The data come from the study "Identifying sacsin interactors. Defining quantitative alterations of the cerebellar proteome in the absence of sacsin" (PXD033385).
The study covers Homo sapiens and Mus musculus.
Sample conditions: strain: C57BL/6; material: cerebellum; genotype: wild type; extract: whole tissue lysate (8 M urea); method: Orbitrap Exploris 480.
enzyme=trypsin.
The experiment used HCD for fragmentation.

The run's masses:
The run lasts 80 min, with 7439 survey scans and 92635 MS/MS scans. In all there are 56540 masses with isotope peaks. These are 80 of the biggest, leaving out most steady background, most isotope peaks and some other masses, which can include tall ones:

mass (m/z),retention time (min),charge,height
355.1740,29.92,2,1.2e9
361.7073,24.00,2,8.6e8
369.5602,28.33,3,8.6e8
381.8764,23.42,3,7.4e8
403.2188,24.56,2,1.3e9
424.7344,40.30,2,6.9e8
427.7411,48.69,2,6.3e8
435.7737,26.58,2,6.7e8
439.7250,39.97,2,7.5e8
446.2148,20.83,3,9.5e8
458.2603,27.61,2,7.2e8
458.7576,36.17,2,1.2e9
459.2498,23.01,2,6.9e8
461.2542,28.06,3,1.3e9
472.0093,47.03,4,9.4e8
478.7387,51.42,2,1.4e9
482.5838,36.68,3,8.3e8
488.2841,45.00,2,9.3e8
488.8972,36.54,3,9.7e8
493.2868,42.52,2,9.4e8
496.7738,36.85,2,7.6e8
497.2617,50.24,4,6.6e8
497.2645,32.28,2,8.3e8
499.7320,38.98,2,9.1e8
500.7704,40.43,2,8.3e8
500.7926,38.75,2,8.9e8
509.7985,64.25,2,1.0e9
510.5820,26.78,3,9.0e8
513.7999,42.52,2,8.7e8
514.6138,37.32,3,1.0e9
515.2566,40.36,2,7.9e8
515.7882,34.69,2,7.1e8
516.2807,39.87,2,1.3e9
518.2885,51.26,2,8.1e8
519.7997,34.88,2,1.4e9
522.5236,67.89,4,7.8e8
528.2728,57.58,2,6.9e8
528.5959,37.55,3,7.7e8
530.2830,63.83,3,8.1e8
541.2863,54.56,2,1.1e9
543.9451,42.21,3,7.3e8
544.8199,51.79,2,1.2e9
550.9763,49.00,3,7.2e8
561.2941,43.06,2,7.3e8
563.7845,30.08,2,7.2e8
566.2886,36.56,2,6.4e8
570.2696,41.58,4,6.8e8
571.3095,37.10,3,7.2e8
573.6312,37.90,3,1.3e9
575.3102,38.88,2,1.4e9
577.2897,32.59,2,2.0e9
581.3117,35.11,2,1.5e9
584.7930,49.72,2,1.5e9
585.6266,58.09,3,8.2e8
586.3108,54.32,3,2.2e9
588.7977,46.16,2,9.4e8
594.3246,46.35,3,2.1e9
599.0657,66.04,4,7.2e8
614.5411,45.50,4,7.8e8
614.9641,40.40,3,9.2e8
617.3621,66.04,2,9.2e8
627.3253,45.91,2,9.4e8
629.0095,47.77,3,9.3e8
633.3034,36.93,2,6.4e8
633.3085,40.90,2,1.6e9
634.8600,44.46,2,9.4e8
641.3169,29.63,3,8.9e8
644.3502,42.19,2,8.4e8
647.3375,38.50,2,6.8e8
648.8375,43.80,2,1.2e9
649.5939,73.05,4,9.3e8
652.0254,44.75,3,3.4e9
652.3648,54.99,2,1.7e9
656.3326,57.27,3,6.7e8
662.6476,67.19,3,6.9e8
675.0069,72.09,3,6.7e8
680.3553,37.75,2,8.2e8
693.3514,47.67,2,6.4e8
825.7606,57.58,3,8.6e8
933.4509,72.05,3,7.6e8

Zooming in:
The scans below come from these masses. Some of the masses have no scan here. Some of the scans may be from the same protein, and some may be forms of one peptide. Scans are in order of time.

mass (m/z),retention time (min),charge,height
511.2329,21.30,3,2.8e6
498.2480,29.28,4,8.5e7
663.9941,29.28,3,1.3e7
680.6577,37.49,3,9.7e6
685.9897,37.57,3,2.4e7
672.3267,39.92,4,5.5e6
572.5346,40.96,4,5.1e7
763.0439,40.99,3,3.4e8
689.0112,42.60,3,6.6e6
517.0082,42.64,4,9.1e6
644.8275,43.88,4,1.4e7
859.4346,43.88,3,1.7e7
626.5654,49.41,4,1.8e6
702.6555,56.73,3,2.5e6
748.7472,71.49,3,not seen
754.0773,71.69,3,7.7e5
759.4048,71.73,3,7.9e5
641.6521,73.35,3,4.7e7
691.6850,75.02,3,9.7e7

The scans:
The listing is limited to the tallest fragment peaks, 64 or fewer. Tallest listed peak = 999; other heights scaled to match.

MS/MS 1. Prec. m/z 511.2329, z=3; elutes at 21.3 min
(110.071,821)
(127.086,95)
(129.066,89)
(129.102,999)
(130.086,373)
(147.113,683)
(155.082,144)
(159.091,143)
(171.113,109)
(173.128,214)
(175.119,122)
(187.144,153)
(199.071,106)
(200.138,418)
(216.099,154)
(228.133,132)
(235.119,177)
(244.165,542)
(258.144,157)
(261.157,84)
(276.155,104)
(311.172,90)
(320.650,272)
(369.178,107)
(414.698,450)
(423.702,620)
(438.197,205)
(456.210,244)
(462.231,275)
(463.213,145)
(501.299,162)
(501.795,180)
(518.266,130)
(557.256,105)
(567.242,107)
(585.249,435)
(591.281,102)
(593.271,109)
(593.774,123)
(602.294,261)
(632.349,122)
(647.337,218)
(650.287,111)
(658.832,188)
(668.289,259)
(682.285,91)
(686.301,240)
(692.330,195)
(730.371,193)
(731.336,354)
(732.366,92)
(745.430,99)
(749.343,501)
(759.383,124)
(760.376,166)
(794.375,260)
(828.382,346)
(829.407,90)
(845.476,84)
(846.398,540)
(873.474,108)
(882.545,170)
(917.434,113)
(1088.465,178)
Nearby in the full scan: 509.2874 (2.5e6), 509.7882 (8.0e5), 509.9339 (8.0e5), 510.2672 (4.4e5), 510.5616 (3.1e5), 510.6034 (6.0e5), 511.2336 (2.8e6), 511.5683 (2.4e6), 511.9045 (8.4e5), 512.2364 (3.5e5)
Likeliest peptide: (-18.01)-ESKEETPGTEWEK (moderate)
Protein: Clathrin light chain B (Cltb, Q6IRU5), if the peptide is right
Ion assignments:
(110.071,821) unknown
(127.086,95) unknown
(129.066,89) unknown
(129.102,999) y1-H2O
(130.086,373) y1-NH3
(147.113,683) y1
(155.082,144) b3-H2O^2
(159.091,143) imm(W)
(171.113,109) unknown
(173.128,214) unknown
(175.119,122) unknown
(187.144,153) unknown
(199.071,106) b2
(200.138,418) unknown
(216.099,154) unknown
(228.133,132) unknown
(235.119,177) unknown
(244.165,542) unknown
(258.144,157) y2-H2O
(261.157,84) unknown
(276.155,104) y2
(311.172,90) unknown
(320.650,272) unknown
(369.178,107) unknown
(414.698,450) y7-H2O^2
(423.702,620) y7^2
(438.197,205) b4-H2O
(456.210,244) b4
(462.231,275) y3
(463.213,145) unknown
(501.299,162) unknown
(501.795,180) unknown
(518.266,130) unknown
(557.256,105) a5
(567.242,107) b5-H2O
(585.249,435) b5
(591.281,102) y4
(593.271,109) unknown
(593.774,123) unknown
(602.294,261) unknown
(632.349,122) unknown
(647.337,218) unknown
(650.287,111) unknown
(658.832,188) unknown
(668.289,259) b6-H2O
(682.285,91) unknown
(686.301,240) b6
(692.330,195) y5
(730.371,193) unknown
(731.336,354) y6-H2O
(732.366,92) unknown
(745.430,99) unknown
(749.343,501) y6
(759.383,124) unknown
(760.376,166) unknown
(794.375,260) unknown
(828.382,346) y7-H2O
(829.407,90) unknown
(845.476,84) unknown
(846.398,540) y7
(873.474,108) unknown
(882.545,170) unknown
(917.434,113) unknown
(1088.465,178) unknown

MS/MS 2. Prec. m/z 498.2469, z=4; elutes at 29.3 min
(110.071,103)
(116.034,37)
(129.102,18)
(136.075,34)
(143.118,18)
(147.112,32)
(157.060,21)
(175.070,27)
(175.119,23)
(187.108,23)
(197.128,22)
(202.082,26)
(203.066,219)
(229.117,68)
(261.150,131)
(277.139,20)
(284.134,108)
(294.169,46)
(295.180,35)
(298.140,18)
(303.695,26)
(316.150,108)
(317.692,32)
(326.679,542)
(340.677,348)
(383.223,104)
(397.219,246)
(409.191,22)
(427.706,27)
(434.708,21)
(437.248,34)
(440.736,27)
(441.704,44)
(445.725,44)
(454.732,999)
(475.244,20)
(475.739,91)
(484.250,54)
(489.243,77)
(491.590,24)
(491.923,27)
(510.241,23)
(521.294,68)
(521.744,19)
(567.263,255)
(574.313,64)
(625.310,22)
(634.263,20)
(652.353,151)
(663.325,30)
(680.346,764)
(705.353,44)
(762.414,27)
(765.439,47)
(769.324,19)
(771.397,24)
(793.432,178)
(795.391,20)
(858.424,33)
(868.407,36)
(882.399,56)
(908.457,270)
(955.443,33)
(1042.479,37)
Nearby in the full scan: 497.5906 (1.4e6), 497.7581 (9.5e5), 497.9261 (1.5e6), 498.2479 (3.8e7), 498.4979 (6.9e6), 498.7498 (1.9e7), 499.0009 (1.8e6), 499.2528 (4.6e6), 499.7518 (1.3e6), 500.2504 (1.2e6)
Likeliest peptide: RHLNLAENSSYMHVYR (high)
Protein: Protein kinase C and casein kinase substrate in neurons protein 1 (Pacsin1, Q61644)
Ion assignments:
(110.071,103) imm(H)
(116.034,37) unknown
(129.102,18) unknown
(136.075,34) imm(Y)
(143.118,18) unknown
(147.112,32) unknown
(157.060,21) unknown
(175.070,27) unknown
(175.119,23) y1
(187.108,23) unknown
(197.128,22) unknown
(202.082,26) unknown
(203.066,219) unknown
(229.117,68) unknown
(261.150,131) b4^2
(277.139,20) b2-NH3
(284.134,108) unknown
(294.169,46) b2
(295.180,35) unknown
(298.140,18) unknown
(303.695,26) unknown
(316.150,108) unknown
(317.692,32) b5^2
(326.679,542) unknown
(340.677,348) unknown
(383.223,104) unknown
(397.219,246) unknown
(409.191,22) unknown
(427.706,27) unknown
(434.708,21) y6^2
(437.248,34) y3
(440.736,27) unknown
(441.704,44) unknown
(445.725,44) unknown
(454.732,999) unknown
(475.244,20) unknown
(475.739,91) unknown
(484.250,54) unknown
(489.243,77) unknown
(491.590,24) unknown
(491.923,27) unknown
(510.241,23) unknown
(521.294,68) b4
(521.744,19) y8^2
(567.263,255) unknown
(574.313,64) y4
(625.310,22) unknown
(634.263,20) unknown
(652.353,151) unknown
(663.325,30) unknown
(680.346,764) unknown
(705.353,44) y5
(762.414,27) unknown
(765.439,47) unknown
(769.324,19) unknown
(771.397,24) unknown
(793.432,178) unknown
(795.391,20) unknown
(858.424,33) unknown
(868.407,36) y6
(882.399,56) unknown
(908.457,270) unknown
(955.443,33) y7
(1042.479,37) y8

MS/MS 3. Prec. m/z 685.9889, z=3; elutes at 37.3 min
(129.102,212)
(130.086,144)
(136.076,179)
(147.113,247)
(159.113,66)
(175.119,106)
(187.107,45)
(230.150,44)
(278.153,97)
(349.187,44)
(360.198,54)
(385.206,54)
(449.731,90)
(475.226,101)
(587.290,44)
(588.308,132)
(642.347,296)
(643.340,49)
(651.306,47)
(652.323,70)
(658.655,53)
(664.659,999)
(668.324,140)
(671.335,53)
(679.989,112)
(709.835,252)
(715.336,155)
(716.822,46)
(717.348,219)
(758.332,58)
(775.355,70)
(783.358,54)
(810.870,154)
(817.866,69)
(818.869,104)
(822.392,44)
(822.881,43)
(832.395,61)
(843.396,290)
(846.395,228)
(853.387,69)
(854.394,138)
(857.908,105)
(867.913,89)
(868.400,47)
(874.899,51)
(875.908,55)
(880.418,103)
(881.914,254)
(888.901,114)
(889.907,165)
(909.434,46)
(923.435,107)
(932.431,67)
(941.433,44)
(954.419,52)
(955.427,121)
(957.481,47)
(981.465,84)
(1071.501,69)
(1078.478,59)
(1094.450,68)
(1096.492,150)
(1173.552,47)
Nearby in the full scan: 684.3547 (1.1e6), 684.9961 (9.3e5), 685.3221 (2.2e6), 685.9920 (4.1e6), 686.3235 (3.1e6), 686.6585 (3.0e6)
Likeliest peptide: ARLAEQAERYDDM(+15.99)AAAMK (moderate) / ARLAEQAERYDDMASAMK (very low)
Another sequence also explains some of the peaks.
Protein: 14-3-3 protein gamma (Ywhag, P61982), if the peptide is right
Ion assignments, taking the likeliest candidate:
(129.102,212) y1-H2O
(130.086,144) y1-NH3
(136.076,179) imm(Y)
(147.113,247) y1
(159.113,66) unknown
(175.119,106) unknown
(187.107,45) unknown
(230.150,44) unknown
(278.153,97) y2
(349.187,44) y3
(360.198,54) unknown
(385.206,54) unknown
(449.731,90) unknown
(475.226,101) unknown
(587.290,44) unknown
(588.308,132) unknown
(642.347,296) unknown
(643.340,49) unknown
(651.306,47) unknown
(652.323,70) b11^2
(658.655,53) unknown
(664.659,999) parent-CH4SO^3
(668.324,140) unknown
(671.335,53) unknown
(679.989,112) parent-H2O^3
(709.835,252) b12^2
(715.336,155) unknown
(716.822,46) unknown
(717.348,219) unknown
(758.332,58) y13^2
(775.355,70) unknown
(783.358,54) b13^2
(810.870,154) unknown
(817.866,69) unknown
(818.869,104) b14^2
(822.392,44) unknown
(822.881,43) unknown
(832.395,61) unknown
(843.396,290) unknown
(846.395,228) unknown
(853.387,69) unknown
(854.394,138) b15^2
(857.908,105) unknown
(867.913,89) unknown
(868.400,47) unknown
(874.899,51) unknown
(875.908,55) unknown
(880.418,103) unknown
(881.914,254) unknown
(888.901,114) unknown
(889.907,165) b16^2
(909.434,46) unknown
(923.435,107) unknown
(932.431,67) unknown
(941.433,44) unknown
(954.419,52) unknown
(955.427,121) b17^2
(957.481,47) unknown
(981.465,84) unknown
(1071.501,69) unknown
(1078.478,59) unknown
(1094.450,68) unknown
(1096.492,150) unknown
(1173.552,47) unknown

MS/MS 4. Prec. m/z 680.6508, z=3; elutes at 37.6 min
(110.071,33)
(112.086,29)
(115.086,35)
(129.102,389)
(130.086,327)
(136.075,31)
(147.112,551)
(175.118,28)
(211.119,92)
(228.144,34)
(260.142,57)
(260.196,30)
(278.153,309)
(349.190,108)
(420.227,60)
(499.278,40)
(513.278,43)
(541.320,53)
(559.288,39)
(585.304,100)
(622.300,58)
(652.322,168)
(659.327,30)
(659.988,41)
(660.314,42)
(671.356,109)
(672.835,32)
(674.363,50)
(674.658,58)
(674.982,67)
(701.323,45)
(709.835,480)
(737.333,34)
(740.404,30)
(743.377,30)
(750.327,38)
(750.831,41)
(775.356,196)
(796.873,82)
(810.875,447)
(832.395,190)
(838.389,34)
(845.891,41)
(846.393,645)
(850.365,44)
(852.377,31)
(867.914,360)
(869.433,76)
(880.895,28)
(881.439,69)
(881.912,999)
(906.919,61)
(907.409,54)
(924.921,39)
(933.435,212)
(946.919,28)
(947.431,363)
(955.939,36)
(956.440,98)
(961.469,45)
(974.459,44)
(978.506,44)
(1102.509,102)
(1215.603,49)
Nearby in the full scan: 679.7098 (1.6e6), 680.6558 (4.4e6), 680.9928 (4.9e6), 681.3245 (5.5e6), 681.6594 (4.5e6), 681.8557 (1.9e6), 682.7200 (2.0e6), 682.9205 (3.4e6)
Likeliest peptide: (+27.99)-AKLAEQAERYDDMAAAMK (high)
Protein: 14-3-3 protein beta/alpha (Ywhab, Q9CQV8)
Ion assignments:
(110.071,33) unknown
(112.086,29) imm(R-NH3)
(115.086,35) unknown
(129.102,389) y1-H2O
(130.086,327) y1-NH3
(136.075,31) imm(Y)
(147.112,551) y1
(175.118,28) unknown
(211.119,92) unknown
(228.144,34) unknown
(260.142,57) y2-H2O
(260.196,30) unknown
(278.153,309) y2
(349.190,108) y3
(420.227,60) y4
(499.278,40) unknown
(513.278,43) b9^2
(541.320,53) unknown
(559.288,39) unknown
(585.304,100) unknown
(622.300,58) y6
(652.322,168) b11^2
(659.327,30) unknown
(659.988,41) unknown
(660.314,42) unknown
(671.356,109) unknown
(672.835,32) unknown
(674.363,50) unknown
(674.658,58) parent-H2O^3
(674.982,67) parent-NH3^3
(701.323,45) b12-NH3^2
(709.835,480) b12^2
(737.333,34) y7
(740.404,30) b7
(743.377,30) unknown
(750.327,38) y13^2
(750.831,41) y13^2 isotope
(775.356,196) b13^2
(796.873,82) unknown
(810.875,447) b14^2
(832.395,190) unknown
(838.389,34) unknown
(845.891,41) unknown
(846.393,645) b15^2
(850.365,44) y15^2
(852.377,31) unknown
(867.914,360) unknown
(869.433,76) b8
(880.895,28) unknown
(881.439,69) unknown
(881.912,999) b16^2
(906.919,61) y16^2
(907.409,54) unknown
(924.921,39) unknown
(933.435,212) unknown
(946.919,28) unknown
(947.431,363) b17^2
(955.939,36) unknown
(956.440,98) unknown
(961.469,45) unknown
(974.459,44) unknown
(978.506,44) unknown
(1102.509,102) unknown
(1215.603,49) unknown

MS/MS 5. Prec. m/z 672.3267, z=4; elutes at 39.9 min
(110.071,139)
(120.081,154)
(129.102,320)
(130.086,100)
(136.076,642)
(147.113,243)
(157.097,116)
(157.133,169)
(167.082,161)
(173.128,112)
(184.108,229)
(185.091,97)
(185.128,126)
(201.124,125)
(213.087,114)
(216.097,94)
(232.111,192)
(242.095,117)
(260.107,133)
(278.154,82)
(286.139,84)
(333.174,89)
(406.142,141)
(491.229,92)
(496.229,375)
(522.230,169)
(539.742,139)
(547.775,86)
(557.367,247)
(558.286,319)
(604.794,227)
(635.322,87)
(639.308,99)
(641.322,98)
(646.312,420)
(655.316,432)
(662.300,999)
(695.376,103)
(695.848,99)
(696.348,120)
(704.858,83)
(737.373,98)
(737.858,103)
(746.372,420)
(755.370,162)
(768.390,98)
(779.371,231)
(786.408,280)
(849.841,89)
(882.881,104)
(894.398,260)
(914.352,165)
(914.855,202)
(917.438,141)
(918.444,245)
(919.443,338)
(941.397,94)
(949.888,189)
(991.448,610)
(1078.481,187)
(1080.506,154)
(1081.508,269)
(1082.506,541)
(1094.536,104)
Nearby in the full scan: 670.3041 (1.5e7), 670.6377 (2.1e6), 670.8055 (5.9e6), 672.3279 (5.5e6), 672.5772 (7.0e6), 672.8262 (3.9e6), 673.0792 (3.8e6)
Likeliest peptide: TNHIGHTGYLNTVTVSPDGSLCASGGK (very high)
Protein: Small ribosomal subunit protein RACK1 (Rack1, P68040)
Ion assignments:
(110.071,139) imm(H)
(120.081,154) unknown
(129.102,320) y1-H2O
(130.086,100) y1-NH3
(136.076,642) imm(Y)
(147.113,243) y1
(157.097,116) internal-SP-CO
(157.133,169) unknown
(167.082,161) internal-SP-H2O
(173.128,112) internal-TV-CO
(184.108,229) unknown
(185.091,97) internal-SP
(185.128,126) unknown
(201.124,125) internal-TV
(213.087,114) internal-PD
(216.097,94) b2
(232.111,192) unknown
(242.095,117) unknown
(260.107,133) unknown
(278.154,82) unknown
(286.139,84) unknown
(333.174,89) unknown
(406.142,141) unknown
(491.229,92) b9^2
(496.229,375) y11^2
(522.230,169) y6
(539.742,139) y12^2
(547.775,86) b10^2
(557.367,247) unknown
(558.286,319) unknown
(604.794,227) b11^2
(635.322,87) y7
(639.308,99) unknown
(641.322,98) unknown
(646.312,420) b12-H2O^2
(655.316,432) b12^2
(662.300,999) unknown
(695.376,103) unknown
(695.848,99) b13-H2O^2
(696.348,120) b13-H2O^2 isotope
(704.858,83) b13^2
(737.373,98) unknown
(737.858,103) unknown
(746.372,420) b14-H2O^2
(755.370,162) b14^2
(768.390,98) unknown
(779.371,231) y9
(786.408,280) unknown
(849.841,89) unknown
(882.881,104) unknown
(894.398,260) y10
(914.352,165) unknown
(914.855,202) unknown
(917.438,141) unknown
(918.444,245) unknown
(919.443,338) unknown
(941.397,94) unknown
(949.888,189) unknown
(991.448,610) y11
(1078.481,187) y12
(1080.506,154) unknown
(1081.508,269) unknown
(1082.506,541) y22^2
(1094.536,104) b10

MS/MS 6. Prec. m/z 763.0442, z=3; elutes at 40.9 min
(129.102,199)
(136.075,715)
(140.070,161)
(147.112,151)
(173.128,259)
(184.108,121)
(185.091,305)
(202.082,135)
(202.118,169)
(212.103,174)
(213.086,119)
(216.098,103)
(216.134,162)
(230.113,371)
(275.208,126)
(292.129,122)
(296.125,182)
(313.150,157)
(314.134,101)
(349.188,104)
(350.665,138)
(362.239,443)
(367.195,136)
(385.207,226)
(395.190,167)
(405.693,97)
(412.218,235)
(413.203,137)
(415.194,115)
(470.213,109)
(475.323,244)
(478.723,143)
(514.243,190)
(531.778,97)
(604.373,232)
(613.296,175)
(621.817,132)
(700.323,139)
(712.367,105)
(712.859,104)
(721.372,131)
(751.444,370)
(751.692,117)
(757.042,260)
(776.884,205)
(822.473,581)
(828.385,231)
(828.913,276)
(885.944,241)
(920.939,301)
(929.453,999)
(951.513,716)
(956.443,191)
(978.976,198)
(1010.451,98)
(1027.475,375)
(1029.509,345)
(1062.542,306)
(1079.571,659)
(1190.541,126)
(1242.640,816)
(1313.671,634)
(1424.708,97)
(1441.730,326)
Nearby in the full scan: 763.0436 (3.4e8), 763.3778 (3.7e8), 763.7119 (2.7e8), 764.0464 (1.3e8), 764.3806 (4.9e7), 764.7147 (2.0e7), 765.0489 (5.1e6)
Likeliest peptide: QTTVSNSQQAYQEAFEISKK (very high)
Protein: 14-3-3 protein beta/alpha (Ywhab, Q9CQV8)
Ion assignments:
(129.102,199) y1-H2O
(136.075,715) imm(Y)
(140.070,161) unknown
(147.112,151) y1
(173.128,259) unknown
(184.108,121) unknown
(185.091,305) unknown
(202.082,135) internal-SN
(202.118,169) a2
(212.103,174) b2-H2O
(213.086,119) b2-NH3
(216.098,103) internal-SQ
(216.134,162) internal-SK
(230.113,371) b2
(275.208,126) y2
(292.129,122) internal-YQ
(296.125,182) unknown
(313.150,157) b3-H2O
(314.134,101) b3-NH3
(349.188,104) unknown
(350.665,138) unknown
(362.239,443) y3
(367.195,136) unknown
(385.207,226) unknown
(395.190,167) unknown
(405.693,97) unknown
(412.218,235) b4-H2O
(413.203,137) b4-NH3
(415.194,115) internal-SQQA
(470.213,109) unknown
(475.323,244) y4
(478.723,143) unknown
(514.243,190) unknown
(531.778,97) y9-NH3^2
(604.373,232) unknown
(613.296,175) b6-H2O
(621.817,132) y10^2
(700.323,139) b7-H2O
(712.367,105) y12-H2O^2
(712.859,104) y12-NH3^2
(721.372,131) y12^2
(751.444,370) unknown
(751.692,117) unknown
(757.042,260) parent-H2O^3
(776.884,205) y13-NH3^2
(822.473,581) y7
(828.385,231) b8-H2O
(828.913,276) y14^2
(885.944,241) y15^2
(920.939,301) y16-NH3^2
(929.453,999) y16^2
(951.513,716) y8
(956.443,191) b9-H2O
(978.976,198) y17^2
(1010.451,98) unknown
(1027.475,375) b10-H2O
(1029.509,345) y18^2
(1062.542,306) y9-NH3
(1079.571,659) y9
(1190.541,126) b11-H2O
(1242.640,816) y10
(1313.671,634) y11
(1424.708,97) y12-NH3
(1441.730,326) y12

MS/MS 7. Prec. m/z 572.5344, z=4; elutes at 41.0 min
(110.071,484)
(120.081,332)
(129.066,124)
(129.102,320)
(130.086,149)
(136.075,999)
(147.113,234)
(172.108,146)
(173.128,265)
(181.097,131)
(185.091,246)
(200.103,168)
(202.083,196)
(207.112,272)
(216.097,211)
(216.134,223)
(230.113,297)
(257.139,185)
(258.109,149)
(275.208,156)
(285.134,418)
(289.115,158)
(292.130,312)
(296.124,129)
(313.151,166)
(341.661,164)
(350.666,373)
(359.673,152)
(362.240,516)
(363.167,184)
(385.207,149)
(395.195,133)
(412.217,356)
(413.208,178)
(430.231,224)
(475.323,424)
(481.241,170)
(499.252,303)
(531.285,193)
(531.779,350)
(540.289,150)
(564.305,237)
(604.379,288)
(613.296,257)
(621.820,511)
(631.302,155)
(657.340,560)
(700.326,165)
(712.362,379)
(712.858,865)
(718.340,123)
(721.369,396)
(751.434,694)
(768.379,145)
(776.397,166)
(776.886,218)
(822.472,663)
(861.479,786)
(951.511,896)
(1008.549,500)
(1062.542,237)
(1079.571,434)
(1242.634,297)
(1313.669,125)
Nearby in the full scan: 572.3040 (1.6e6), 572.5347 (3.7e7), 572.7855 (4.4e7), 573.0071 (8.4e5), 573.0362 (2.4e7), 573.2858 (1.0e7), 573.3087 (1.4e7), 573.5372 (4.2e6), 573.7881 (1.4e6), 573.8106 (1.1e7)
Same neutral mass as scan 6, in a different charge state and at about the same time. Shared peaks include scan 6's y4, y7, y8, y9, y10, y10^2, y11 and y12^2.
Likeliest peptide: QTTVSNSQQAYQEAFEISKK (very high)
Protein: 14-3-3 protein beta/alpha (Ywhab, Q9CQV8)
Ion assignments:
(110.071,484) unknown
(120.081,332) imm(F)
(129.066,124) unknown
(129.102,320) y1-H2O
(130.086,149) y1-NH3
(136.075,999) imm(Y)
(147.113,234) y1
(172.108,146) internal-QA-CO
(173.128,265) unknown
(181.097,131) unknown
(185.091,246) unknown
(200.103,168) internal-QA
(202.083,196) internal-SN
(207.112,272) unknown
(216.097,211) internal-SQ
(216.134,223) internal-SK
(230.113,297) b2
(257.139,185) unknown
(258.109,149) internal-QE
(275.208,156) y2
(285.134,418) unknown
(289.115,158) internal-SNS
(292.130,312) internal-YQ
(296.124,129) unknown
(313.151,166) b3-H2O
(341.661,164) unknown
(350.666,373) unknown
(359.673,152) unknown
(362.240,516) y3
(363.167,184) internal-QAY
(385.207,149) unknown
(395.195,133) unknown
(412.217,356) b4-H2O
(413.208,178) b4-NH3
(430.231,224) b4
(475.323,424) y4
(481.241,170) unknown
(499.252,303) b5-H2O
(531.285,193) y9-H2O^2
(531.779,350) y9-NH3^2
(540.289,150) y9^2
(564.305,237) unknown
(604.379,288) unknown
(613.296,257) b6-H2O
(621.820,511) y10^2
(631.302,155) b6
(657.340,560) y11^2
(700.326,165) b7-H2O
(712.362,379) y12-H2O^2
(712.858,865) y12-NH3^2
(718.340,123) b7
(721.369,396) y12^2
(751.434,694) y6
(768.379,145) unknown
(776.397,166) y13-H2O^2
(776.886,218) y13-NH3^2
(822.472,663) y7
(861.479,786) unknown
(951.511,896) y8
(1008.549,500) unknown
(1062.542,237) y9-NH3
(1079.571,434) y9
(1242.634,297) y10
(1313.669,125) y11

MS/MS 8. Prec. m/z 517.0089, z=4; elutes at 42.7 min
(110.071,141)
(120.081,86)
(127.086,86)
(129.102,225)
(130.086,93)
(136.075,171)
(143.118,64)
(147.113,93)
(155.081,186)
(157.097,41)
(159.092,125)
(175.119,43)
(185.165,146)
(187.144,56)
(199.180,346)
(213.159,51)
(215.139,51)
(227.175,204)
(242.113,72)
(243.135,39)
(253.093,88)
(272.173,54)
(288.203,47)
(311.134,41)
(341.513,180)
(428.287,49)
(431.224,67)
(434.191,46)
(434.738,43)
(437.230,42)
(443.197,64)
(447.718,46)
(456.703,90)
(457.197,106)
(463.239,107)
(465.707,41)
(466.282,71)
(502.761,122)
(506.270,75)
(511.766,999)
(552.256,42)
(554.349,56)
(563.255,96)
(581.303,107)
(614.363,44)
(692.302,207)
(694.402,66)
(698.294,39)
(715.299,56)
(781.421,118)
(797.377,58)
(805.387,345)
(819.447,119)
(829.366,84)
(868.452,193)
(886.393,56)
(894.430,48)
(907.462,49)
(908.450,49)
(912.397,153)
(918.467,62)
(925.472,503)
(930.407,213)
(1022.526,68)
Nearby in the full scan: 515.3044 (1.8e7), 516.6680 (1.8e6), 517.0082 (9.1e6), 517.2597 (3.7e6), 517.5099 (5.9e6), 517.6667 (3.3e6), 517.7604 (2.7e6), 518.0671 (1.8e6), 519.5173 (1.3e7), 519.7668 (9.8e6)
Likeliest peptide: WLHDYNTLPGSSIDRYK (very high)
Protein: ATP synthase subunit s, mitochondrial (Dmac2l, Q9CRA7)
Ion assignments:
(110.071,141) imm(H)
(120.081,86) unknown
(127.086,86) internal-PG-CO
(129.102,225) y1-H2O
(130.086,93) y1-NH3
(136.075,171) imm(Y)
(143.118,64) unknown
(147.113,93) y1
(155.081,186) internal-PG
(157.097,41) unknown
(159.092,125) imm(W)
(175.119,43) unknown
(185.165,146) unknown
(187.144,56) internal-TL-CO
(199.180,346) unknown
(213.159,51) unknown
(215.139,51) internal-TL
(227.175,204) unknown
(242.113,72) internal-PGS
(243.135,39) unknown
(253.093,88) internal-HD
(272.173,54) a2
(288.203,47) unknown
(311.134,41) unknown
(341.513,180) y9^3
(428.287,49) unknown
(431.224,67) unknown
(434.191,46) unknown
(434.738,43) unknown
(437.230,42) b3
(443.197,64) unknown
(447.718,46) unknown
(456.703,90) b7-H2O^2
(457.197,106) b7-NH3^2
(463.239,107) y8^2
(465.707,41) b7^2
(466.282,71) unknown
(502.761,122) y9-H2O^2
(506.270,75) unknown
(511.766,999) y9^2
(552.256,42) b4
(554.349,56) unknown
(563.255,96) unknown
(581.303,107) y4
(614.363,44) unknown
(692.302,207) unknown
(694.402,66) unknown
(698.294,39) unknown
(715.299,56) unknown
(781.421,118) y6
(797.377,58) unknown
(805.387,345) unknown
(819.447,119) unknown
(829.366,84) b6
(868.452,193) y7
(886.393,56) unknown
(894.430,48) unknown
(907.462,49) y8-H2O
(908.450,49) y8-NH3
(912.397,153) b7-H2O
(918.467,62) unknown
(925.472,503) y8
(930.407,213) b7
(1022.526,68) y9

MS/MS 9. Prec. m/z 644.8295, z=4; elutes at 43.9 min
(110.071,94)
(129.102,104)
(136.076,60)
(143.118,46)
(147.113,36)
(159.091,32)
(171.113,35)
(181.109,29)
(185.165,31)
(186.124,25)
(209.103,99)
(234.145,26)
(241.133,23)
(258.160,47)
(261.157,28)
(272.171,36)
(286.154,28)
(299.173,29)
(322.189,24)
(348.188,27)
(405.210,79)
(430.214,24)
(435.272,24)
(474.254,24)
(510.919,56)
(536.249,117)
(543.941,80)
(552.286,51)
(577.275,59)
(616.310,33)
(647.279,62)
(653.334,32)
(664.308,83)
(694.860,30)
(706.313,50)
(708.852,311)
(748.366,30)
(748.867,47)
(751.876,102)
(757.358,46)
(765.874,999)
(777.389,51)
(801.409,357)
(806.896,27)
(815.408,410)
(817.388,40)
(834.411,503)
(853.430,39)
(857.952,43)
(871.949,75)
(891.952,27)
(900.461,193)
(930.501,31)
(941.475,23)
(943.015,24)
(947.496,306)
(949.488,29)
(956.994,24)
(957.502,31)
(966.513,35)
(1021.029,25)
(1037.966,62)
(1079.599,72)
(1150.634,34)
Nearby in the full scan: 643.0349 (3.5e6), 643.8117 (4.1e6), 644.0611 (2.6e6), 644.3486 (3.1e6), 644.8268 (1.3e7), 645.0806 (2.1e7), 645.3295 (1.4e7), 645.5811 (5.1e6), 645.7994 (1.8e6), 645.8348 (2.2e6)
Likeliest peptide: RGFSEEQLRQGQNVIGLQMGSNK (very high)
Protein: Transgelin-3 (Tagln3, Q9R1Q8)
Ion assignments:
(110.071,94) unknown
(129.102,104) y1-H2O
(136.076,60) unknown
(143.118,46) internal-IG-CO
(147.113,36) y1
(159.091,32) unknown
(171.113,35) internal-IG
(181.109,29) unknown
(185.165,31) unknown
(186.124,25) unknown
(209.103,99) unknown
(234.145,26) unknown
(241.133,23) unknown
(258.160,47) unknown
(261.157,28) y2
(272.171,36) unknown
(286.154,28) unknown
(299.173,29) internal-GLQ
(322.189,24) unknown
(348.188,27) y3
(405.210,79) y4
(430.214,24) b11^3
(435.272,24) unknown
(474.254,24) y9^2
(510.919,56) b13^3
(536.249,117) y5
(543.941,80) b14^3
(552.286,51) b9^2
(577.275,59) b5
(616.310,33) b10^2
(647.279,62) y6-NH3
(653.334,32) unknown
(664.308,83) y6
(694.860,30) unknown
(706.313,50) b6
(708.852,311) b12^2
(748.366,30) unknown
(748.867,47) unknown
(751.876,102) unknown
(757.358,46) b13-NH3^2
(765.874,999) b13^2
(777.389,51) y7
(801.409,357) unknown
(806.896,27) b14-NH3^2
(815.408,410) b14^2
(817.388,40) y8-NH3
(834.411,503) y8
(853.430,39) unknown
(857.952,43) unknown
(871.949,75) b15^2
(891.952,27) b16-NH3^2
(900.461,193) b16^2
(930.501,31) unknown
(941.475,23) unknown
(943.015,24) unknown
(947.496,306) y9
(949.488,29) unknown
(956.994,24) b17^2
(957.502,31) b17^2 isotope
(966.513,35) unknown
(1021.029,25) b18^2
(1037.966,62) unknown
(1079.599,72) unknown
(1150.634,34) unknown
Further peaks fit a co-eluting peptide: HALIIYDDLSK (2+), giving b2 209.10, y2 234.15, b3 322.19, b4 435.27, y7 853.43, b8 941.48, y8 966.51, y9 1079.60, y10 1150.63

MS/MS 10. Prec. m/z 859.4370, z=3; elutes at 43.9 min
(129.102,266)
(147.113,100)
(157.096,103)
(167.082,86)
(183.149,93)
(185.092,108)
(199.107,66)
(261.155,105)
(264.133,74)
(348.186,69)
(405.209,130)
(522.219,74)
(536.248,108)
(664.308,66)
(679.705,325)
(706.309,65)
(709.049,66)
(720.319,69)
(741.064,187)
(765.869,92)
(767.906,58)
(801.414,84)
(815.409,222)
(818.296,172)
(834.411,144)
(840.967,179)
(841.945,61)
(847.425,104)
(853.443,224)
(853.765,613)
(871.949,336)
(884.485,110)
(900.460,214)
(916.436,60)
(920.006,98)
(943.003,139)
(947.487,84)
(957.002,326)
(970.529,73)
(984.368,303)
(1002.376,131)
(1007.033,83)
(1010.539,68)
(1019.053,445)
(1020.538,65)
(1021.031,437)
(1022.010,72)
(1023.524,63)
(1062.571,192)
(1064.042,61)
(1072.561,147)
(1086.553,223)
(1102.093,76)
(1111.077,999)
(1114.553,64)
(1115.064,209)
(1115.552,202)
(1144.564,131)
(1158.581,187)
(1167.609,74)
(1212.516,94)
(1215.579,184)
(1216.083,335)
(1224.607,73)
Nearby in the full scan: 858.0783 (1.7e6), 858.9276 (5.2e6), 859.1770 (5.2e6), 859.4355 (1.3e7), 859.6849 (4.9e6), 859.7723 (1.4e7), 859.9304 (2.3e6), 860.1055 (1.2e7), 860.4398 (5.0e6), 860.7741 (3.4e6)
Same neutral mass as scan 9, in a different charge state and at about the same time. Shared peaks include that scan's y1, y2, y3, y4, y5, y6, y8 and y9.
Likeliest peptide: RGFSEEQLRQGQNVIGLQMGSNK (very high)
Protein: Transgelin-3 (Tagln3, Q9R1Q8)
Ion assignments:
(129.102,266) y1-H2O
(147.113,100) y1
(157.096,103) unknown
(167.082,86) unknown
(183.149,93) unknown
(185.092,108) unknown
(199.107,66) unknown
(261.155,105) y2
(264.133,74) unknown
(348.186,69) y3
(405.209,130) y4
(522.219,74) unknown
(536.248,108) y5
(664.308,66) y6
(679.705,325) unknown
(706.309,65) b6
(709.049,66) unknown
(720.319,69) unknown
(741.064,187) unknown
(765.869,92) b13^2
(767.906,58) unknown
(801.414,84) unknown
(815.409,222) b14^2
(818.296,172) unknown
(834.411,144) y8
(840.967,179) unknown
(841.945,61) unknown
(847.425,104) unknown
(853.443,224) parent-H2O^3
(853.765,613) parent-NH3^3
(871.949,336) b15^2
(884.485,110) unknown
(900.460,214) b16^2
(916.436,60) unknown
(920.006,98) unknown
(943.003,139) unknown
(947.487,84) y9
(957.002,326) b17^2
(970.529,73) unknown
(984.368,303) unknown
(1002.376,131) unknown
(1007.033,83) unknown
(1010.539,68) unknown
(1019.053,445) unknown
(1020.538,65) unknown
(1021.031,437) b18^2
(1022.010,72) unknown
(1023.524,63) unknown
(1062.571,192) unknown
(1064.042,61) unknown
(1072.561,147) unknown
(1086.553,223) b19^2
(1102.093,76) unknown
(1111.077,999) unknown
(1114.553,64) unknown
(1115.064,209) b20^2
(1115.552,202) unknown
(1144.564,131) unknown
(1158.581,187) b21^2
(1167.609,74) unknown
(1212.516,94) unknown
(1215.579,184) unknown
(1216.083,335) unknown
(1224.607,73) unknown

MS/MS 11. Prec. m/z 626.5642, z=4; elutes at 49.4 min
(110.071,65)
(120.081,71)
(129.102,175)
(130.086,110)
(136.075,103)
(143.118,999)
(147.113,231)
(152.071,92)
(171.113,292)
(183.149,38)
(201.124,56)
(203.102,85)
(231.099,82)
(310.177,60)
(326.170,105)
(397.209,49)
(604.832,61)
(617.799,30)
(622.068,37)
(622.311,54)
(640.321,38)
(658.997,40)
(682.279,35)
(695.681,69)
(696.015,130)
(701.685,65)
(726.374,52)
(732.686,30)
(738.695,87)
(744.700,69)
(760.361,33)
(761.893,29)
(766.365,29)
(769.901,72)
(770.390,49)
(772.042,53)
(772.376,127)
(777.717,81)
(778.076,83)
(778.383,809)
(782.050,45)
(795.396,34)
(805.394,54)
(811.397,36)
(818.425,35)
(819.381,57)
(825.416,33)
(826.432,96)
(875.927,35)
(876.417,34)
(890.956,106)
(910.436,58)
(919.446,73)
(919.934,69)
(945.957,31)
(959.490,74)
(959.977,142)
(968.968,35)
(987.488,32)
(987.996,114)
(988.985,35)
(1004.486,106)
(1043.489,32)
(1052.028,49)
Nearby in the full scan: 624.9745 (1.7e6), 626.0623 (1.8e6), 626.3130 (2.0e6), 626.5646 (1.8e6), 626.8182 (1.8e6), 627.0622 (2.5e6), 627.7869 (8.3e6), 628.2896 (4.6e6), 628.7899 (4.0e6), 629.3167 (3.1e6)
Likeliest peptide: none found

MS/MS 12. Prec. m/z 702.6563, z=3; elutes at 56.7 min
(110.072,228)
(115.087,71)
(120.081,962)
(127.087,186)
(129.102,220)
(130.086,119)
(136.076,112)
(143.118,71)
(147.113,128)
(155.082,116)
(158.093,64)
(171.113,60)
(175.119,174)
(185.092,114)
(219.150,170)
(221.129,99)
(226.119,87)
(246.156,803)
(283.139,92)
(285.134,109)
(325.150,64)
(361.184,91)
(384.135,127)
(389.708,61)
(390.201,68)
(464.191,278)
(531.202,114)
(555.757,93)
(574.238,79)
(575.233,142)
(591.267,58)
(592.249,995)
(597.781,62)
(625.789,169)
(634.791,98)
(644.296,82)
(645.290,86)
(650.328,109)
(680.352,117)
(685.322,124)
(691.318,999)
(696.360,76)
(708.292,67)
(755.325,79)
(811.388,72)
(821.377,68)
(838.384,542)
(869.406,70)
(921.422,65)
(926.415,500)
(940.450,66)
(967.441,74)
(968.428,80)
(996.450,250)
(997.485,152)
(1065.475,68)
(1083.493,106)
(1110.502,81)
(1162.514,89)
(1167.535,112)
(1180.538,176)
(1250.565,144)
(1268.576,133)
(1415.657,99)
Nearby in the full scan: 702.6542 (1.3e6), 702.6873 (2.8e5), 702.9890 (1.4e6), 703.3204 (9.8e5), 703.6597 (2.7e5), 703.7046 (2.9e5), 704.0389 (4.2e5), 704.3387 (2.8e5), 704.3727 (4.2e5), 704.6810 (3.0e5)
Likeliest peptide: GPQLFHMDPSGTFVQCDAR (very high)
Protein: Proteasome subunit alpha type-5 (Psma5, Q9Z2U1)
Ion assignments:
(110.072,228) imm(H)
(115.087,71) unknown
(120.081,962) imm(F)
(127.087,186) a2
(129.102,220) unknown
(130.086,119) unknown
(136.076,112) unknown
(143.118,71) unknown
(147.113,128) unknown
(155.082,116) b2
(158.093,64) y1-NH3
(171.113,60) unknown
(175.119,174) y1
(185.092,114) internal-PS
(219.150,170) unknown
(221.129,99) unknown
(226.119,87) internal-PQ
(246.156,803) y2
(283.139,92) b3
(285.134,109) internal-FH
(325.150,64) unknown
(361.184,91) y3
(384.135,127) internal-HMD
(389.708,61) unknown
(390.201,68) unknown
(464.191,278) y4
(531.202,114) internal-FHMD
(555.757,93) b10^2
(574.238,79) y5-H2O
(575.233,142) y5-NH3
(591.267,58) unknown
(592.249,995) y5
(597.781,62) unknown
(625.789,169) b12-H2O^2
(634.791,98) b12^2
(644.296,82) unknown
(645.290,86) unknown
(650.328,109) unknown
(680.352,117) b6
(685.322,124) unknown
(691.318,999) y6
(696.360,76) unknown
(708.292,67) unknown
(755.325,79) unknown
(811.388,72) b7
(821.377,68) unknown
(838.384,542) y7
(869.406,70) unknown
(921.422,65) y8-H2O
(926.415,500) b8
(940.450,66) unknown
(967.441,74) y17-H2O^2
(968.428,80) unknown
(996.450,250) y9
(997.485,152) unknown
(1065.475,68) y10-H2O
(1083.493,106) y10
(1110.502,81) b10
(1162.514,89) y11-H2O
(1167.535,112) b11
(1180.538,176) y11
(1250.565,144) b12-H2O
(1268.576,133) b12
(1415.657,99) b13

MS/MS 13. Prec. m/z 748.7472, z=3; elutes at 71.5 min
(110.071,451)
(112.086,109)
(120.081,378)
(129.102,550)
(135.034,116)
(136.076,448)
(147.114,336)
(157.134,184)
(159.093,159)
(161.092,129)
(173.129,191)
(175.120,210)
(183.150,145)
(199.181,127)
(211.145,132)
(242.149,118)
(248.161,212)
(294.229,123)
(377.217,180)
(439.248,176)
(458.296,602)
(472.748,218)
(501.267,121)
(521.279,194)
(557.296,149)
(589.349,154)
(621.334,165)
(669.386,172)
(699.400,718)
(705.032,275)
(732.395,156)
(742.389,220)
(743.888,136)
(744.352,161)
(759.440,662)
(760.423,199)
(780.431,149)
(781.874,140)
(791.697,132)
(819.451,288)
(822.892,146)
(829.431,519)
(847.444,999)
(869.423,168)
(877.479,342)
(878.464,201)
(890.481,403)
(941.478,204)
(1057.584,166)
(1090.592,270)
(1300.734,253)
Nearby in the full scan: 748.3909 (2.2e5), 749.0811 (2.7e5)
Likeliest peptide: GAPRPPPSSPPLSIMGLMPLTK (very high)
Protein: Gamma-aminobutyric acid type B receptor subunit 2 (Gabbr2, Q80T41)
Ion assignments:
(110.071,451) unknown
(112.086,109) imm(R-NH3)
(120.081,378) unknown
(129.102,550) y1-H2O
(135.034,116) unknown
(136.076,448) unknown
(147.114,336) y1
(157.134,184) unknown
(159.093,159) unknown
(161.092,129) unknown
(173.129,191) unknown
(175.120,210) unknown
(183.150,145) internal-PL-CO
(199.181,127) unknown
(211.145,132) internal-PL
(242.149,118) unknown
(248.161,212) y2
(294.229,123) unknown
(377.217,180) unknown
(439.248,176) unknown
(458.296,602) y4
(472.748,218) b10^2
(501.267,121) unknown
(521.279,194) b11^2
(557.296,149) unknown
(589.349,154) y5
(621.334,165) b13^2
(669.386,172) unknown
(699.400,718) y13^2
(705.032,275) unknown
(732.395,156) unknown
(742.389,220) b8-H2O
(743.888,136) unknown
(744.352,161) unknown
(759.440,662) y7
(760.423,199) b8
(780.431,149) unknown
(781.874,140) unknown
(791.697,132) unknown
(819.451,288) b17-H2O^2
(822.892,146) unknown
(829.431,519) b9-H2O
(847.444,999) b9
(869.423,168) unknown
(877.479,342) unknown
(878.464,201) unknown
(890.481,403) y8
(941.478,204) unknown
(1057.584,166) unknown
(1090.592,270) y10
(1300.734,253) y12

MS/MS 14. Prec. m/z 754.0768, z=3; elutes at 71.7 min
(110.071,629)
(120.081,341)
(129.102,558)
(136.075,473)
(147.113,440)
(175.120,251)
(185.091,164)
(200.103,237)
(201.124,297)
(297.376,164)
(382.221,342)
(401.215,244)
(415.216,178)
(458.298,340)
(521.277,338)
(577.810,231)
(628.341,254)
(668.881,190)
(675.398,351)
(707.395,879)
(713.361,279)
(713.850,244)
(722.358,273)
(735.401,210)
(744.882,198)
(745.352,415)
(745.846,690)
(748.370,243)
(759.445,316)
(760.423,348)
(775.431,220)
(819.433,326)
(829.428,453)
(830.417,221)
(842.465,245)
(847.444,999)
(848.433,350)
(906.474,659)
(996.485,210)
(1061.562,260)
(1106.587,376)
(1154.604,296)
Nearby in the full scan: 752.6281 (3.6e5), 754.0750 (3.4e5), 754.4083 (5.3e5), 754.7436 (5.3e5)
Against scan 13, this peptide measures about 15.99 Da heavier. Shared peaks include that scan's b8, b9, b11^2, y1, y4 and y7. Shifted by that mass, divided by the ion's charge: scan 13's y8 to 906.47, y10 to 1106.59, y13^2 to 707.40.
Likeliest peptide: GAPRPPPSSPPLSIM(+15.99)GLMPLTK (moderate) / GAPRPPPSSPPLSIMGLM(+15.99)PLTK (very low)
Same sequence; the site is what is uncertain.
Protein: Gamma-aminobutyric acid type B receptor subunit 2 (Gabbr2, Q80T41)
Ion assignments, taking the likeliest candidate:
(110.071,629) unknown
(120.081,341) unknown
(129.102,558) y1-H2O
(136.075,473) unknown
(147.113,440) y1
(175.120,251) unknown
(185.091,164) internal-PS
(200.103,237) unknown
(201.124,297) internal-LS
(297.376,164) unknown
(382.221,342) b4
(401.215,244) unknown
(415.216,178) b9-H2O^2
(458.298,340) y4
(521.277,338) b11^2
(577.810,231) unknown
(628.341,254) unknown
(668.881,190) b14-H2O^2
(675.398,351) y13-CH4SO^2
(707.395,879) y13^2
(713.361,279) unknown
(713.850,244) unknown
(722.358,273) unknown
(735.401,210) unknown
(744.882,198) unknown
(745.352,415) unknown
(745.846,690) unknown
(748.370,243) unknown
(759.445,316) y7
(760.423,348) b8
(775.431,220) unknown
(819.433,326) unknown
(829.428,453) b9-H2O
(830.417,221) b9-NH3
(842.465,245) unknown
(847.444,999) b9
(848.433,350) unknown
(906.474,659) y8
(996.485,210) unknown
(1061.562,260) unknown
(1106.587,376) y10
(1154.604,296) unknown

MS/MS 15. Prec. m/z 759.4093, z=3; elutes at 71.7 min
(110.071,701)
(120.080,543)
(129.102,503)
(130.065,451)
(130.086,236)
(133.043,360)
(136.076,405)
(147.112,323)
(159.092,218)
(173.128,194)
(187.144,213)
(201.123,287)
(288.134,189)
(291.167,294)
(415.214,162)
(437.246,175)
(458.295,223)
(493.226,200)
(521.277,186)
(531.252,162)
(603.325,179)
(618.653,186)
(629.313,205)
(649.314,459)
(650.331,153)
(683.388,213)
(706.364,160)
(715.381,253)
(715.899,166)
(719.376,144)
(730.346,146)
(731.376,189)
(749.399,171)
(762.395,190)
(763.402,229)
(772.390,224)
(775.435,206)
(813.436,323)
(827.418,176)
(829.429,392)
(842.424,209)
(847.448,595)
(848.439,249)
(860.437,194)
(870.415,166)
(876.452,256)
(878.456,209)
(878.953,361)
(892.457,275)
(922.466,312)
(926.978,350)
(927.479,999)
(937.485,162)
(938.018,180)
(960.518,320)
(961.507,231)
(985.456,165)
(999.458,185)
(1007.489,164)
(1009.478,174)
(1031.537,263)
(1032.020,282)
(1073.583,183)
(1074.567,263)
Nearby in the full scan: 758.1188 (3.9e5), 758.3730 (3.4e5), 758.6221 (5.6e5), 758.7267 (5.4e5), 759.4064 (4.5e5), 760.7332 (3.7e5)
Relative to scan 13, the neutral mass is about 31.99 Da heavier. Recurring here: scan 13's b9, b11^2, y1 and y4. Moved by the same mass, divided by the ion's charge: that scan's y8 to 922.47, y13^2 to 715.38.
Likeliest peptide: GAPRPPPSSPPLSIM(+15.99)GLM(+15.99)PLTK (high)
Protein: Gamma-aminobutyric acid type B receptor subunit 2 (Gabbr2, Q80T41)
Ion assignments:
(110.071,701) unknown
(120.080,543) unknown
(129.102,503) y1-H2O
(130.065,451) unknown
(130.086,236) y1-NH3
(133.043,360) unknown
(136.076,405) unknown
(147.112,323) y1
(159.092,218) unknown
(173.128,194) unknown
(187.144,213) unknown
(201.123,287) unknown
(288.134,189) unknown
(291.167,294) unknown
(415.214,162) b9-H2O^2
(437.246,175) unknown
(458.295,223) y4
(493.226,200) unknown
(521.277,186) b11^2
(531.252,162) unknown
(603.325,179) unknown
(618.653,186) unknown
(629.313,205) unknown
(649.314,459) unknown
(650.331,153) unknown
(683.388,213) y13-CH4SO^2
(706.364,160) unknown
(715.381,253) y13^2
(715.899,166) unknown
(719.376,144) unknown
(730.346,146) unknown
(731.376,189) unknown
(749.399,171) unknown
(762.395,190) unknown
(763.402,229) unknown
(772.390,224) unknown
(775.435,206) y7
(813.436,323) unknown
(827.418,176) unknown
(829.429,392) b9-H2O
(842.424,209) y16-NH3^2
(847.448,595) b9
(848.439,249) unknown
(860.437,194) unknown
(870.415,166) unknown
(876.452,256) unknown
(878.456,209) unknown
(878.953,361) unknown
(892.457,275) unknown
(922.466,312) y8
(926.978,350) unknown
(927.479,999) b10-NH3
(937.485,162) unknown
(938.018,180) unknown
(960.518,320) unknown
(961.507,231) unknown
(985.456,165) unknown
(999.458,185) unknown
(1007.489,164) unknown
(1009.478,174) unknown
(1031.537,263) unknown
(1032.020,282) unknown
(1073.583,183) unknown
(1074.567,263) y20^2

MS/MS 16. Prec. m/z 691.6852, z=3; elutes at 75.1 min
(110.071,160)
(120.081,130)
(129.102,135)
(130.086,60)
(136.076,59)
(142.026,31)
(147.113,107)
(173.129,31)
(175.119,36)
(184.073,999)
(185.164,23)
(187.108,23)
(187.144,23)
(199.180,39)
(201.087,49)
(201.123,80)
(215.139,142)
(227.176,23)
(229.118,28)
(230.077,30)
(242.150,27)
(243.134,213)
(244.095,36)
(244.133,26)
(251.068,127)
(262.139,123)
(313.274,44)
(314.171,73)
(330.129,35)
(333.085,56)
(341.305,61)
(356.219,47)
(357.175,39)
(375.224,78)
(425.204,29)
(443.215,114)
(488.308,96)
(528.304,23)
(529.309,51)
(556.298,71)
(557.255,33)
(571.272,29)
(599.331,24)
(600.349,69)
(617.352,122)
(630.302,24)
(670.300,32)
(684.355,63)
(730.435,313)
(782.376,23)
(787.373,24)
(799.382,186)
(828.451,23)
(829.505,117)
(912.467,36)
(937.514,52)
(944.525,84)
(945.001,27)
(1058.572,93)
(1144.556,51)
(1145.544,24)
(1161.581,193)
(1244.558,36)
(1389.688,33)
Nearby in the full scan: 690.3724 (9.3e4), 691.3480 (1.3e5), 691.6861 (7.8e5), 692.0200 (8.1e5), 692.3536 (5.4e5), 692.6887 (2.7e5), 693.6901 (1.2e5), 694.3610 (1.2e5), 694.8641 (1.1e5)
Likeliest peptide: IEAELQDICNDVLELLDK (very high)
Protein: 14-3-3 protein beta/alpha (Ywhab, Q9CQV8)
Ion assignments:
(110.071,160) unknown
(120.081,130) unknown
(129.102,135) y1-H2O
(130.086,60) y1-NH3
(136.076,59) unknown
(142.026,31) unknown
(147.113,107) y1
(173.129,31) unknown
(175.119,36) unknown
(184.073,999) unknown
(185.164,23) unknown
(187.108,23) unknown
(187.144,23) unknown
(199.180,39) internal-LL-CO
(201.087,49) internal-EA
(201.123,80) internal-DI-CO
(215.139,142) a2
(227.176,23) internal-LL
(229.118,28) internal-DI
(230.077,30) internal-ND
(242.150,27) internal-LQ
(243.134,213) b2
(244.095,36) unknown
(244.133,26) unknown
(251.068,127) unknown
(262.139,123) y2
(313.274,44) unknown
(314.171,73) b3
(330.129,35) internal-EAE
(333.085,56) internal-CND
(341.305,61) unknown
(356.219,47) internal-LEL
(357.175,39) internal-LQD
(375.224,78) y3
(425.204,29) b4-H2O
(443.215,114) b4
(488.308,96) y4
(528.304,23) a5
(529.309,51) unknown
(556.298,71) b5
(557.255,33) unknown
(571.272,29) unknown
(599.331,24) unknown
(600.349,69) unknown
(617.352,122) y5
(630.302,24) unknown
(670.300,32) unknown
(684.355,63) b6
(730.435,313) y6
(782.376,23) unknown
(787.373,24) unknown
(799.382,186) b7
(828.451,23) unknown
(829.505,117) y7
(912.467,36) b8
(937.514,52) unknown
(944.525,84) y8
(945.001,27) unknown
(1058.572,93) y9
(1144.556,51) y10-NH3
(1145.544,24) unknown
(1161.581,193) y10
(1244.558,36) unknown
(1389.688,33) y12

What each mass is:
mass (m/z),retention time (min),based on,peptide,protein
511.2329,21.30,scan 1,(-18.01)-ESKEETPGTEWEK (uncertain),"Cltb, if the peptide is right"
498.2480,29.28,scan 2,RHLNLAENSSYMHVYR,Pacsin1
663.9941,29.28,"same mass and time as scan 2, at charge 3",RHLNLAENSSYMHVYR,Pacsin1
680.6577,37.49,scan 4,(+27.99)-AKLAEQAERYDDMAAAMK,Ywhab
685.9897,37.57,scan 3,ARLAEQAERYDDM(+15.99)AAAMK (uncertain),"Ywhag, if the peptide is right"
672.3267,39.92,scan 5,TNHIGHTGYLNTVTVSPDGSLCASGGK,Rack1
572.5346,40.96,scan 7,QTTVSNSQQAYQEAFEISKK,Ywhab
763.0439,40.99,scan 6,QTTVSNSQQAYQEAFEISKK,Ywhab
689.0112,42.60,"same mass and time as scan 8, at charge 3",WLHDYNTLPGSSIDRYK,Dmac2l
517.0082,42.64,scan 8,WLHDYNTLPGSSIDRYK,Dmac2l
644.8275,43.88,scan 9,RGFSEEQLRQGQNVIGLQMGSNK,Tagln3
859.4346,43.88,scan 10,RGFSEEQLRQGQNVIGLQMGSNK,Tagln3
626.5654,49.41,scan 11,not assigned,-
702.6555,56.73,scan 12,GPQLFHMDPSGTFVQCDAR,Psma5
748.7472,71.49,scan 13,GAPRPPPSSPPLSIMGLMPLTK,Gabbr2
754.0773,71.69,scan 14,GAPRPPPSSPPLSIM(+15.99)GLMPLTK (site uncertain),Gabbr2
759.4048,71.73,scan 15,GAPRPPPSSPPLSIM(+15.99)GLM(+15.99)PLTK,Gabbr2
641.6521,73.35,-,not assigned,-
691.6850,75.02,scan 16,IEAELQDICNDVLELLDK,Ywhab

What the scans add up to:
- Scans 4, 6, 7 and 16: 3 peptides of 14-3-3 protein beta/alpha (Ywhab, Q9CQV8). These scans cover residues 12-29, 88-105 and 141-160 of its 246 residues.